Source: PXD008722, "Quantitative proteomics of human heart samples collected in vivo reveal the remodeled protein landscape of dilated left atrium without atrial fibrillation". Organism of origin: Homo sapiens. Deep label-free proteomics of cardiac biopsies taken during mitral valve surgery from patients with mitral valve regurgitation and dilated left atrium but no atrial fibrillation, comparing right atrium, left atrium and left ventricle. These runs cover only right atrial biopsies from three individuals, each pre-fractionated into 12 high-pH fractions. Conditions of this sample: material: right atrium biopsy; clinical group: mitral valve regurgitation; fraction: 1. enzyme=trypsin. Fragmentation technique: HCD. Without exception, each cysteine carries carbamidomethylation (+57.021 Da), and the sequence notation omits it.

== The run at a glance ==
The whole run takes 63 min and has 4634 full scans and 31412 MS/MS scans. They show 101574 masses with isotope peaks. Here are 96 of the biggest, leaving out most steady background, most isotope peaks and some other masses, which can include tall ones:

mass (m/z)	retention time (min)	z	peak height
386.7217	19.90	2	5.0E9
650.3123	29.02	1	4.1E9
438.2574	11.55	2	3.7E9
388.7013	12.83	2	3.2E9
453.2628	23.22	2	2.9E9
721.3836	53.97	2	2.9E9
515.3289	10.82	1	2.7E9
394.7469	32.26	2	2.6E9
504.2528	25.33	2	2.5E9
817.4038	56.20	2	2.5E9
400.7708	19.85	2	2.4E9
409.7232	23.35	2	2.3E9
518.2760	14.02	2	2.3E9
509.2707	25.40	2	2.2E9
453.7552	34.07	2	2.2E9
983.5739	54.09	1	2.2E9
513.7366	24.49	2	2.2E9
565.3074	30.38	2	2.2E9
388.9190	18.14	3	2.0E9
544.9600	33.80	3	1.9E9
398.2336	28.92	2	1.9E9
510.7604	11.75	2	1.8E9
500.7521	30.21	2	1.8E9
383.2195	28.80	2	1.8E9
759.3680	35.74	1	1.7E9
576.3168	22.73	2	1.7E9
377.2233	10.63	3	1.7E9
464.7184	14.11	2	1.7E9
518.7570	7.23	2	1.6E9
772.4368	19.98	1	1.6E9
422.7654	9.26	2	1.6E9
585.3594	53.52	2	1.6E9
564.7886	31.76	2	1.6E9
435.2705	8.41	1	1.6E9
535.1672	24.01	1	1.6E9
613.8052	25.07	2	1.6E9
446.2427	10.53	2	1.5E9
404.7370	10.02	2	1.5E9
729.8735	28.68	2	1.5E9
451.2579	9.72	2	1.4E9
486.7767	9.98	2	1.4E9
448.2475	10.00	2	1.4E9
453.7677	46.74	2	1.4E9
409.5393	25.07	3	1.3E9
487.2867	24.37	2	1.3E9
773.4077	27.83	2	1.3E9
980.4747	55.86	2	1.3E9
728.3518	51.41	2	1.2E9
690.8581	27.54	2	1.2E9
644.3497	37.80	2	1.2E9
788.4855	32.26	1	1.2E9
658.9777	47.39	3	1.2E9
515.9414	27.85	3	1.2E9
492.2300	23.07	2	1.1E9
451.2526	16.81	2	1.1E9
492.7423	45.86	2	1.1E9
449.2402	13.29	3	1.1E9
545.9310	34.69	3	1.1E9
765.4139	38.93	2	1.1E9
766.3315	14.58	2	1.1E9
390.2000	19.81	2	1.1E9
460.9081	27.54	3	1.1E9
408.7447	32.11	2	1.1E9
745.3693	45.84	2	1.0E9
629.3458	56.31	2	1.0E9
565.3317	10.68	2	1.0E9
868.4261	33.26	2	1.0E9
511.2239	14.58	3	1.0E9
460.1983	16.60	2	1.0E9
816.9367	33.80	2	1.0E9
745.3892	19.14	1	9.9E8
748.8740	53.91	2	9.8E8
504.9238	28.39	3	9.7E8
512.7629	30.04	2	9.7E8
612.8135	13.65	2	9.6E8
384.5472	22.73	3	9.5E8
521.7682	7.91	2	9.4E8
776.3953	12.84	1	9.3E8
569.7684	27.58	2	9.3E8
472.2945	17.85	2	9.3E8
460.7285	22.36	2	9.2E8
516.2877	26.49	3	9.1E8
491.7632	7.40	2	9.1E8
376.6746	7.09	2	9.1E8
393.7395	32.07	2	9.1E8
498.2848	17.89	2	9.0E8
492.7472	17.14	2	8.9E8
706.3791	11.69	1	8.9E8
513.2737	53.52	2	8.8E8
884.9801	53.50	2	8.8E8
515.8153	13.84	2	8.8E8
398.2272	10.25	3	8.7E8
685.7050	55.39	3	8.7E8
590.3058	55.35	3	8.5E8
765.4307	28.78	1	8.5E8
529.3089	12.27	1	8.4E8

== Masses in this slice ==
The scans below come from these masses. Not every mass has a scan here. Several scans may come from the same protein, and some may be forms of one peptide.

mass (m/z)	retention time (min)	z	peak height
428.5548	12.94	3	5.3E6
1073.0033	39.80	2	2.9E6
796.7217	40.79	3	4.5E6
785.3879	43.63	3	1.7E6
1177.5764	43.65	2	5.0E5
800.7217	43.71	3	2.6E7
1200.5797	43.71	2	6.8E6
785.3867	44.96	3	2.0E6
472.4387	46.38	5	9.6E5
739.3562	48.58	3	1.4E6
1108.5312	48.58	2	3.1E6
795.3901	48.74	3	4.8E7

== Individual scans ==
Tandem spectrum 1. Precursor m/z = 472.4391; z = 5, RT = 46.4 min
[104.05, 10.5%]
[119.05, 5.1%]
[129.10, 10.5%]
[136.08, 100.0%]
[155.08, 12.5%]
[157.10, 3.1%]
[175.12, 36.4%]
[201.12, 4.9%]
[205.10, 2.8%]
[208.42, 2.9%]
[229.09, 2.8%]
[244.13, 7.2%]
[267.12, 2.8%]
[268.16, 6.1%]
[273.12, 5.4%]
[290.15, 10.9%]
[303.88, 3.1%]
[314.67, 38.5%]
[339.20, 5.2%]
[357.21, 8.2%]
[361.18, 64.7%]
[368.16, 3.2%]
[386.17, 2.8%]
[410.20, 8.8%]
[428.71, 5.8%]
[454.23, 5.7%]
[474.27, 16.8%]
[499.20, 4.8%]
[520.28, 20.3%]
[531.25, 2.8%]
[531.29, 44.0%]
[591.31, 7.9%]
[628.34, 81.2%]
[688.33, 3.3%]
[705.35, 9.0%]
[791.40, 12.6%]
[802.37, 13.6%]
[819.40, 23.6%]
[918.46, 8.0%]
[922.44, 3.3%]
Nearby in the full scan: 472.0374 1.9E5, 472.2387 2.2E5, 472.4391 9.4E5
Interpretation: KDLYANNVLSGGTTMYPGIADR as its M+2 isotope
ID confidence: 99%
Protein: Actin, aortic smooth muscle (ACTA2, P62736) (or a close relative)
Explained peaks:
[104.05, 10.5%] imm M
[119.05, 5.1%] ?
[129.10, 10.5%] ?
[136.08, 100.0%] imm Y
[155.08, 12.5%] PG internal
[157.10, 3.1%] ?
[175.12, 36.4%] y1+
[201.12, 4.9%] LS internal
[205.10, 2.8%] ?
[208.42, 2.9%] ?
[229.09, 2.8%] NN internal
[244.13, 7.2%] b2+
[267.12, 2.8%] ?
[268.16, 6.1%] PGI internal
[273.12, 5.4%] y2-NH3+
[290.15, 10.9%] y2+
[303.88, 3.1%] ?
[314.67, 38.5%] y6++
[339.20, 5.2%] b3-H2O+
[357.21, 8.2%] b3+
[361.18, 64.7%] y3+
[368.16, 3.2%] ?
[386.17, 2.8%] ?
[410.20, 8.8%] b7++
[428.71, 5.8%] ?
[454.23, 5.7%] PGIAD internal
[474.27, 16.8%] y4+
[499.20, 4.8%] ?
[520.28, 20.3%] b4+
[531.25, 2.8%] ?
[531.29, 44.0%] y5+
[591.31, 7.9%] b5+
[628.34, 81.2%] y6+
[688.33, 3.3%] b6-NH3+
[705.35, 9.0%] b6+
[791.40, 12.6%] y7+
[802.37, 13.6%] b7-NH3+
[819.40, 23.6%] b7+
[918.46, 8.0%] b8+
[922.44, 3.3%] y8+

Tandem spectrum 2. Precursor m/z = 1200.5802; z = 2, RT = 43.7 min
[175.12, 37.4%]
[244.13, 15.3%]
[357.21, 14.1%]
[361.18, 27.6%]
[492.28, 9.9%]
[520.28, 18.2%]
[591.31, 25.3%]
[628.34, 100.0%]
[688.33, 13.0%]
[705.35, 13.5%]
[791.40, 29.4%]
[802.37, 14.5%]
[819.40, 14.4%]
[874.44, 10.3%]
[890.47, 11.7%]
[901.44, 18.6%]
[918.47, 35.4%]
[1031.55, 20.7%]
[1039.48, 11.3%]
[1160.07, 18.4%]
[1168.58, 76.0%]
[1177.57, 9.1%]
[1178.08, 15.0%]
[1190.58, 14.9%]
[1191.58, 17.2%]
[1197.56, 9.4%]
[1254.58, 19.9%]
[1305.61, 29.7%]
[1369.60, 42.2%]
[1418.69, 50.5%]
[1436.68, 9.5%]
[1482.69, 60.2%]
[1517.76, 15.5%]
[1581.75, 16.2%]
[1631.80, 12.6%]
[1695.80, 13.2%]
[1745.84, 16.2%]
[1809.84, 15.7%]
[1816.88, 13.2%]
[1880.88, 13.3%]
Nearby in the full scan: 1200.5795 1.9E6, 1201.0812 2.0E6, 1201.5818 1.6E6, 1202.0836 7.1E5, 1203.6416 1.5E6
Interpretation: KDLYANNVLS[Formyl]GGTTM[Oxidation]YPGIADR
ID confidence: 90%
Protein: Actin, aortic smooth muscle (ACTA2, P62736) (or a close relative)
Explained peaks:
[175.12, 37.4%] y1+
[244.13, 15.3%] b2+
[357.21, 14.1%] b3+
[361.18, 27.6%] y3+
[492.28, 9.9%] a4+
[520.28, 18.2%] b4+
[591.31, 25.3%] b5+
[628.34, 100.0%] y6+
[688.33, 13.0%] b6-NH3+
[705.35, 13.5%] b6+
[791.40, 29.4%] y7+
[802.37, 14.5%] b7-NH3+
[819.40, 14.4%] b7+
[874.44, 10.3%] y8-CH4SO+
[890.47, 11.7%] a8+
[901.44, 18.6%] b8-NH3+
[918.47, 35.4%] b8+
[1031.55, 20.7%] b9+
[1039.48, 11.3%] y9+
[1160.07, 18.4%] ?
[1168.58, 76.0%] prec-CH4SO++
[1177.57, 9.1%] ?
[1178.08, 15.0%] ?
[1190.58, 14.9%] y12-CH4SO+
[1191.58, 17.2%] prec-H2O++
[1197.56, 9.4%] y11+
[1254.58, 19.9%] y12+
[1305.61, 29.7%] y13-CH4SO+
[1369.60, 42.2%] y13+
[1418.69, 50.5%] y14-CH4SO+
[1436.68, 9.5%] ?
[1482.69, 60.2%] y14+
[1517.76, 15.5%] y15-CH4SO+
[1581.75, 16.2%] y15+
[1631.80, 12.6%] y16-CH4SO+
[1695.80, 13.2%] y16+
[1745.84, 16.2%] y17-CH4SO+
[1809.84, 15.7%] y17+
[1816.88, 13.2%] y18-CH4SO+
[1880.88, 13.3%] y18+

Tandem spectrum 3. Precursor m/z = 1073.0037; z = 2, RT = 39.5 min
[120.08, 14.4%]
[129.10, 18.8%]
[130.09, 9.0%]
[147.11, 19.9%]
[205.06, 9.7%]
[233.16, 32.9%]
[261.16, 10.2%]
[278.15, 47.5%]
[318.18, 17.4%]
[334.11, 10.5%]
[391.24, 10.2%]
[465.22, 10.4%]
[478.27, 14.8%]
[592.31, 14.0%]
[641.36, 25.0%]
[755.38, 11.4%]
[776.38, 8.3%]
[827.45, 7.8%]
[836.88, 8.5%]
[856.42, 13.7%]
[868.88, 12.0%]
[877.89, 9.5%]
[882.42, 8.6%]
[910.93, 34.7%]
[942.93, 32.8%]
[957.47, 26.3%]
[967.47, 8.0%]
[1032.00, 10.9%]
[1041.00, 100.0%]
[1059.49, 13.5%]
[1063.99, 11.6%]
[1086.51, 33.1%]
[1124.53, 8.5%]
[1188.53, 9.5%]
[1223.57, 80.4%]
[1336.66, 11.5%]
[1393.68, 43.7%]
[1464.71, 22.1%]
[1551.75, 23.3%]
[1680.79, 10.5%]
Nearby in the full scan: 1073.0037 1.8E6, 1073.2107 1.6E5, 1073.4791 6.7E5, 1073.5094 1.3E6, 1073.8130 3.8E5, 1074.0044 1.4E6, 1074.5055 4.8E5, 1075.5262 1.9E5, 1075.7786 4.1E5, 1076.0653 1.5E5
Interpretation: FIGM[Oxidation]ESAGIHETTYNSIMK
ID confidence: 99%
Protein: Actin, aortic smooth muscle (ACTA2, P62736) (or a close relative)
Explained peaks:
[120.08, 14.4%] imm F
[129.10, 18.8%] y1-H2O+
[130.09, 9.0%] y1-NH3+
[147.11, 19.9%] y1+
[205.06, 9.7%] GM[Oxidation] internal
[233.16, 32.9%] a2+
[261.16, 10.2%] b2+
[278.15, 47.5%] y2+
[318.18, 17.4%] b3+
[334.11, 10.5%] GM[Oxidation]E internal
[391.24, 10.2%] y3+
[465.22, 10.4%] b4+
[478.27, 14.8%] y4+
[592.31, 14.0%] y5+
[641.36, 25.0%] ?
[755.38, 11.4%] y6+
[776.38, 8.3%] y14++
[827.45, 7.8%] ?
[836.88, 8.5%] ?
[856.42, 13.7%] y7+
[868.88, 12.0%] b16-H2O++
[877.89, 9.5%] b16++
[882.42, 8.6%] ?
[910.93, 34.7%] y17-CH4SO++
[942.93, 32.8%] y17++
[957.47, 26.3%] y8+
[967.47, 8.0%] ?
[1032.00, 10.9%] ?
[1041.00, 100.0%] prec-CH4SO++
[1059.49, 13.5%] b10+
[1063.99, 11.6%] prec-H2O++
[1086.51, 33.1%] y9+
[1124.53, 8.5%] b11-CH4SO+
[1188.53, 9.5%] b11+
[1223.57, 80.4%] y10+
[1336.66, 11.5%] y11+
[1393.68, 43.7%] y12+
[1464.71, 22.1%] y13+
[1551.75, 23.3%] y14+
[1680.79, 10.5%] y15+

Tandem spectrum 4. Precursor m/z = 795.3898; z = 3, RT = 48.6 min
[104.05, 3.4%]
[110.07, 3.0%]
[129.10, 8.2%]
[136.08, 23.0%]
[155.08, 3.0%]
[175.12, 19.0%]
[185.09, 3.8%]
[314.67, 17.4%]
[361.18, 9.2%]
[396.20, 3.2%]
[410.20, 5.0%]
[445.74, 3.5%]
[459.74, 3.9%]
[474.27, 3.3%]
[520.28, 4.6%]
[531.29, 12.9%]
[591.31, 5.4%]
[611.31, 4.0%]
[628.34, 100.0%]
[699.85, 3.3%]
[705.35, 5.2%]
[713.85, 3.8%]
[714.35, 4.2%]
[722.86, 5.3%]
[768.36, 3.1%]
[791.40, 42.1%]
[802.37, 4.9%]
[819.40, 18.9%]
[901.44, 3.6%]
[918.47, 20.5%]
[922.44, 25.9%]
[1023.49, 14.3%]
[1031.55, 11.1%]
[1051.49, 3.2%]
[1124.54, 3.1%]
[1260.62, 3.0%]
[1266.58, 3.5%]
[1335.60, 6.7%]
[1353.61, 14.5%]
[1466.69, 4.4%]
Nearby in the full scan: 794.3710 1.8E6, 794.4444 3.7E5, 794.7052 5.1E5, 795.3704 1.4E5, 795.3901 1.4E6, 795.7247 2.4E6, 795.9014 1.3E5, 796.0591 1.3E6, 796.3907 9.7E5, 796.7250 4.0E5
Relative to scan 2, this peptide measures about 16.00 Da lighter. Recurring here: scan 2's b6+, b7+, b8+, b9+, y1+, y3+, y6+ and y7+. Shifted by that mass: scan 2's y9+ to 1023.49, y13+ to 1353.61, y14+ to 1466.69.
Interpretation: KDLYANNVLS[Formyl]GGTTMYPGIADR
ID confidence: 55%
Protein: Actin, aortic smooth muscle (ACTA2, P62736) (or a close relative), if the peptide is right
Explained peaks:
[104.05, 3.4%] imm M
[110.07, 3.0%] ?
[129.10, 8.2%] ?
[136.08, 23.0%] imm Y
[155.08, 3.0%] PG internal
[175.12, 19.0%] y1+
[185.09, 3.8%] ?
[314.67, 17.4%] y6++
[361.18, 9.2%] y3+
[396.20, 3.2%] y7++
[410.20, 5.0%] b7++
[445.74, 3.5%] ?
[459.74, 3.9%] b8++
[474.27, 3.3%] y4+
[520.28, 4.6%] b4+
[531.29, 12.9%] y5+
[591.31, 5.4%] b5+
[611.31, 4.0%] y6-NH3+
[628.34, 100.0%] y6+
[699.85, 3.3%] ?
[705.35, 5.2%] b6+
[713.85, 3.8%] ?
[714.35, 4.2%] y20+++
[722.86, 5.3%] b14-H2O++
[768.36, 3.1%] ?
[791.40, 42.1%] y7+
[802.37, 4.9%] b7-NH3+
[819.40, 18.9%] b7+
[901.44, 3.6%] b8-NH3+
[918.47, 20.5%] b8+
[922.44, 25.9%] y8+
[1023.49, 14.3%] y9+
[1031.55, 11.1%] b9+
[1051.49, 3.2%] ?
[1124.54, 3.1%] y10+
[1260.62, 3.0%] b12+
[1266.58, 3.5%] ?
[1335.60, 6.7%] y13-H2O+
[1353.61, 14.5%] y13+
[1466.69, 4.4%] y14+

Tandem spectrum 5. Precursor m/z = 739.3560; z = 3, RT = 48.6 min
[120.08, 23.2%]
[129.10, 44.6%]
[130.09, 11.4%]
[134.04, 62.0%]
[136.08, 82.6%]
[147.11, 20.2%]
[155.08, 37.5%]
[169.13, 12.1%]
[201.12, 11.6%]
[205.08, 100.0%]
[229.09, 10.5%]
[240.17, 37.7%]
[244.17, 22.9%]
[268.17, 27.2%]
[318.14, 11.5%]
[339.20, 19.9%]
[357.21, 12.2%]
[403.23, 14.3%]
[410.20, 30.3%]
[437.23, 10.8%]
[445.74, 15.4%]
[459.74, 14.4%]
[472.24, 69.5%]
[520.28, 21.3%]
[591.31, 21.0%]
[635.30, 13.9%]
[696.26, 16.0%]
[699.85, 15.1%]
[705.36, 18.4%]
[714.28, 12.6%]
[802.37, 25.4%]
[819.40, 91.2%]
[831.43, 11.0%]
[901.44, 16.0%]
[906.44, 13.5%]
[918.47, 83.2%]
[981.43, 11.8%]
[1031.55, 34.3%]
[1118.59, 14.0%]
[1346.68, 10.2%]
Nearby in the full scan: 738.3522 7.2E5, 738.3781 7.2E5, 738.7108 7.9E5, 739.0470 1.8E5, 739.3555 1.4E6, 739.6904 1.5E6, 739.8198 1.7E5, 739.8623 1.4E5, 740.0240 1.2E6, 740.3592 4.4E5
Compared with scan 2, the neutral mass is about 184.10 Da lighter. Recurring here: that scan's b3+, b4+, b5+, b6+, b7+, b8+ and b9+.
Interpretation: KDLYANNVLSGGTTM[Oxidation]YPGIAD
ID confidence: 99%
Protein: Actin, aortic smooth muscle (ACTA2, P62736) (or a close relative)
Explained peaks:
[120.08, 23.2%] ?
[129.10, 44.6%] ?
[130.09, 11.4%] ?
[134.04, 62.0%] y1+
[136.08, 82.6%] imm Y
[147.11, 20.2%] ?
[155.08, 37.5%] PG internal
[169.13, 12.1%] ?
[201.12, 11.6%] LS internal
[205.08, 100.0%] y2+
[229.09, 10.5%] NN internal
[240.17, 37.7%] ?
[244.17, 22.9%] ?
[268.17, 27.2%] PGI internal
[318.14, 11.5%] YPG internal
[339.20, 19.9%] b3-H2O+
[357.21, 12.2%] b3+
[403.23, 14.3%] ?
[410.20, 30.3%] b7++
[437.23, 10.8%] ?
[445.74, 15.4%] ?
[459.74, 14.4%] b8++
[472.24, 69.5%] y5+
[520.28, 21.3%] b4+
[591.31, 21.0%] b5+
[635.30, 13.9%] y6+
[696.26, 16.0%] ?
[699.85, 15.1%] ?
[705.36, 18.4%] b6+
[714.28, 12.6%] ?
[802.37, 25.4%] b7-NH3+
[819.40, 91.2%] b7+
[831.43, 11.0%] ?
[901.44, 16.0%] b8-NH3+
[906.44, 13.5%] ?
[918.47, 83.2%] b8+
[981.43, 11.8%] ?
[1031.55, 34.3%] b9+
[1118.59, 14.0%] b10+
[1346.68, 10.2%] ?

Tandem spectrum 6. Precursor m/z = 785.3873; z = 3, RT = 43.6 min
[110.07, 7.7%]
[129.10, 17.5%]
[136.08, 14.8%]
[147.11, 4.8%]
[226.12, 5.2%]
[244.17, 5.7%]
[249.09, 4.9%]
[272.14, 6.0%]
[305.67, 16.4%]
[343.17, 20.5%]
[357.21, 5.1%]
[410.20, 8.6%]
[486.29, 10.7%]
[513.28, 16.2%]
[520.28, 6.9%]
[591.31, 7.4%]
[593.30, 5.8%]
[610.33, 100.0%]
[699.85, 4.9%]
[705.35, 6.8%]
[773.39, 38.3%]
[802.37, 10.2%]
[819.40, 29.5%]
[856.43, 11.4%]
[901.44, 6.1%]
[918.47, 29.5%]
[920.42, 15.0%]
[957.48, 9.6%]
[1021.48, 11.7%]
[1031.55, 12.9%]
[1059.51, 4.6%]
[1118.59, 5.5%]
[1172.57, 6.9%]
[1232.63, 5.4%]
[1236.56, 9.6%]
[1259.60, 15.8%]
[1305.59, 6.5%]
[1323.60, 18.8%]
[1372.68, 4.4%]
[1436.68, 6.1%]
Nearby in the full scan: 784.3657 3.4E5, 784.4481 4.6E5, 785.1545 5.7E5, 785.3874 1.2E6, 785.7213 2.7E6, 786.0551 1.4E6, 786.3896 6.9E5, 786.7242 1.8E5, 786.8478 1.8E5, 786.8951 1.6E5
Relative to scan 2, the neutral mass is about 46.01 Da lighter. Recurring here: that scan's b3+, b4+, b5+, b6+, b7+, b8+ and b9+. Shifted by that mass: scan 2's y13+ to 1323.60, y14+ to 1436.68.
Interpretation: KDLYANNVLSGGTTM[Oxidation]YPGIAD[Dehydrated]R
ID confidence: 85%
Protein: Actin, aortic smooth muscle (ACTA2, P62736) (or a close relative)
Explained peaks:
[110.07, 7.7%] ?
[129.10, 17.5%] ?
[136.08, 14.8%] imm Y
[147.11, 4.8%] ?
[226.12, 5.2%] b2-H2O+
[244.17, 5.7%] ?
[249.09, 4.9%] TM[Oxidation] internal
[272.14, 6.0%] y2+
[305.67, 16.4%] y6++
[343.17, 20.5%] y3+
[357.21, 5.1%] b3+
[410.20, 8.6%] b7++
[486.29, 10.7%] ?
[513.28, 16.2%] y5+
[520.28, 6.9%] b4+
[591.31, 7.4%] b5+
[593.30, 5.8%] y6-NH3+
[610.33, 100.0%] y6+
[699.85, 4.9%] ?
[705.35, 6.8%] b6+
[773.39, 38.3%] y7+
[802.37, 10.2%] b7-NH3+
[819.40, 29.5%] b7+
[856.43, 11.4%] y8-CH4SO+
[901.44, 6.1%] b8-NH3+
[918.47, 29.5%] b8+
[920.42, 15.0%] y8+
[957.48, 9.6%] y9-CH4SO+
[1021.48, 11.7%] y9+
[1031.55, 12.9%] b9+
[1059.51, 4.6%] ?
[1118.59, 5.5%] b10+
[1172.57, 6.9%] y12-CH4SO+
[1232.63, 5.4%] b12+
[1236.56, 9.6%] y12+
[1259.60, 15.8%] y13-CH4SO+
[1305.59, 6.5%] y13-H2O+
[1323.60, 18.8%] y13+
[1372.68, 4.4%] y14-CH4SO+
[1436.68, 6.1%] y14+

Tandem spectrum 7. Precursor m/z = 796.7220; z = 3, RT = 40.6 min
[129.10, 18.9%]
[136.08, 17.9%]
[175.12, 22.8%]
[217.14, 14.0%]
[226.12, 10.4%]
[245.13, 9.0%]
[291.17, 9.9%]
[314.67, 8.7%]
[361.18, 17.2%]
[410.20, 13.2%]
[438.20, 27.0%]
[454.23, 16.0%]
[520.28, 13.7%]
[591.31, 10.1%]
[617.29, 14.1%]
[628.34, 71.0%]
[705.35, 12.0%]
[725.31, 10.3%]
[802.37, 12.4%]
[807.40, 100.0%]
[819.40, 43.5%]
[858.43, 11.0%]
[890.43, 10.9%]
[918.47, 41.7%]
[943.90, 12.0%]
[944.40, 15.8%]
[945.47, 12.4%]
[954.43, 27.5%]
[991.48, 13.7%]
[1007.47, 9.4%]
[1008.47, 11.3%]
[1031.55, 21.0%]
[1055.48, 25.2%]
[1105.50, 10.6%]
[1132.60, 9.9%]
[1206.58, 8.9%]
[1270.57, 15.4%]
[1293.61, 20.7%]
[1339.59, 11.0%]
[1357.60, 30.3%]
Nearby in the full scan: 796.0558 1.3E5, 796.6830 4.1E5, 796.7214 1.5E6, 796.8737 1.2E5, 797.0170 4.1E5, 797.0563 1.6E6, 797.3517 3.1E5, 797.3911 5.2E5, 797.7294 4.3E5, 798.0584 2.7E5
Interpretation: none found

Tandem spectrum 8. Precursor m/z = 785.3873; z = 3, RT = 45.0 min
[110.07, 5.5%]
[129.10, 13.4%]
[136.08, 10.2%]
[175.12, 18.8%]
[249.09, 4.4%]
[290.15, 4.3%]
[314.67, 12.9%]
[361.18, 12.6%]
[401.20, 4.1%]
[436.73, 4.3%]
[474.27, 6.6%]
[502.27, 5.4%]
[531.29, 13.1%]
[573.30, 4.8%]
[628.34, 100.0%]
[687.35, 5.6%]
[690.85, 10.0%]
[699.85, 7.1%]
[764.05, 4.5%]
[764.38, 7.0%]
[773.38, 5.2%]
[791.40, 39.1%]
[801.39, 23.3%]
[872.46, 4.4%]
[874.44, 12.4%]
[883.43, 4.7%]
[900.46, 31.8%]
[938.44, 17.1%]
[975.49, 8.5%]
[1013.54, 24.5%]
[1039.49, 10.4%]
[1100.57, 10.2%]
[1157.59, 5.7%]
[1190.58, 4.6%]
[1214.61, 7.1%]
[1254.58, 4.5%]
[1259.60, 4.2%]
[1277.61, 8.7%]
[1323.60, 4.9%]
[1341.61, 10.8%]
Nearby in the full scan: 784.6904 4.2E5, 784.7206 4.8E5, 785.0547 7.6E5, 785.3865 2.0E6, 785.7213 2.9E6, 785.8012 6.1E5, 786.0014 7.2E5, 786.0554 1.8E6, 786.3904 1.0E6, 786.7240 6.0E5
Compared with scan 2, the neutral mass is about 46.01 Da lighter. Recurring here: scan 2's y1+, y3+, y6+, y7+, y9+ and y12+.
Interpretation: KD[Dehydrated]LYANNVLSGGTTM[Oxidation]YPGIADR
ID confidence: 85%
Protein: Actin, aortic smooth muscle (ACTA2, P62736) (or a close relative)
Explained peaks:
[110.07, 5.5%] ?
[129.10, 13.4%] ?
[136.08, 10.2%] imm Y
[175.12, 18.8%] y1+
[249.09, 4.4%] TM[Oxidation] internal
[290.15, 4.3%] y2+
[314.67, 12.9%] y6++
[361.18, 12.6%] y3+
[401.20, 4.1%] b7++
[436.73, 4.3%] ?
[474.27, 6.6%] y4+
[502.27, 5.4%] b4+
[531.29, 13.1%] y5+
[573.30, 4.8%] b5+
[628.34, 100.0%] y6+
[687.35, 5.6%] b6+
[690.85, 10.0%] ?
[699.85, 7.1%] b14-H2O++
[764.05, 4.5%] prec-CH4SO+++
[764.38, 7.0%] prec-CH4SO+++ M+1
[773.38, 5.2%] ?
[791.40, 39.1%] y7+
[801.39, 23.3%] b7+
[872.46, 4.4%] a8+
[874.44, 12.4%] y8-CH4SO+
[883.43, 4.7%] b8-NH3+
[900.46, 31.8%] b8+
[938.44, 17.1%] y8+
[975.49, 8.5%] y9-CH4SO+
[1013.54, 24.5%] b9+
[1039.49, 10.4%] y9+
[1100.57, 10.2%] b10+
[1157.59, 5.7%] b11+
[1190.58, 4.6%] y12-CH4SO+
[1214.61, 7.1%] b12+
[1254.58, 4.5%] y12+
[1259.60, 4.2%] ?
[1277.61, 8.7%] y13-CH4SO+
[1323.60, 4.9%] y13-H2O+
[1341.61, 10.8%] y13+

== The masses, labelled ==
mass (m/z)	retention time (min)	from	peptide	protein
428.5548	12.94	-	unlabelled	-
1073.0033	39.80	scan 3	FIGM[Oxidation]ESAGIHETTYNSIMK	ACTA2 (or a close relative)
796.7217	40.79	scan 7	unlabelled	-
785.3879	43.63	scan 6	KDLYANNVLSGGTTM[Oxidation]YPGIAD[Dehydrated]R	ACTA2 (or a close relative)
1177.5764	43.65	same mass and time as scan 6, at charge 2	KDLYANNVLSGGTTM[Oxidation]YPGIAD[Dehydrated]R	ACTA2 (or a close relative)
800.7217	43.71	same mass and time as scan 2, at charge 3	KDLYANNVLS[Formyl]GGTTM[Oxidation]YPGIADR	ACTA2 (or a close relative)
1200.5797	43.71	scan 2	KDLYANNVLS[Formyl]GGTTM[Oxidation]YPGIADR	ACTA2 (or a close relative)
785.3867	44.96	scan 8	KD[Dehydrated]LYANNVLSGGTTM[Oxidation]YPGIADR	ACTA2 (or a close relative)
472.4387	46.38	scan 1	KDLYANNVLSGGTTMYPGIADR as its M+2 isotope	ACTA2 (or a close relative)
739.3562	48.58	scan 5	KDLYANNVLSGGTTM[Oxidation]YPGIAD	ACTA2 (or a close relative)
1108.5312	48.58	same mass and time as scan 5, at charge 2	KDLYANNVLSGGTTM[Oxidation]YPGIAD	ACTA2 (or a close relative)
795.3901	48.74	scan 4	KDLYANNVLS[Formyl]GGTTMYPGIADR (uncertain)	ACTA2 (or a close relative), if the peptide is right

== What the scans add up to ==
- Scans 1, 2, 3, 5, 6 and 8: 3 peptides of Actin, aortic smooth muscle (ACTA2, P62736). These scans cover residues 268-286 and 293-314 of its 377 residues. Each could also come from a close relative. Scan 4 may belong here too.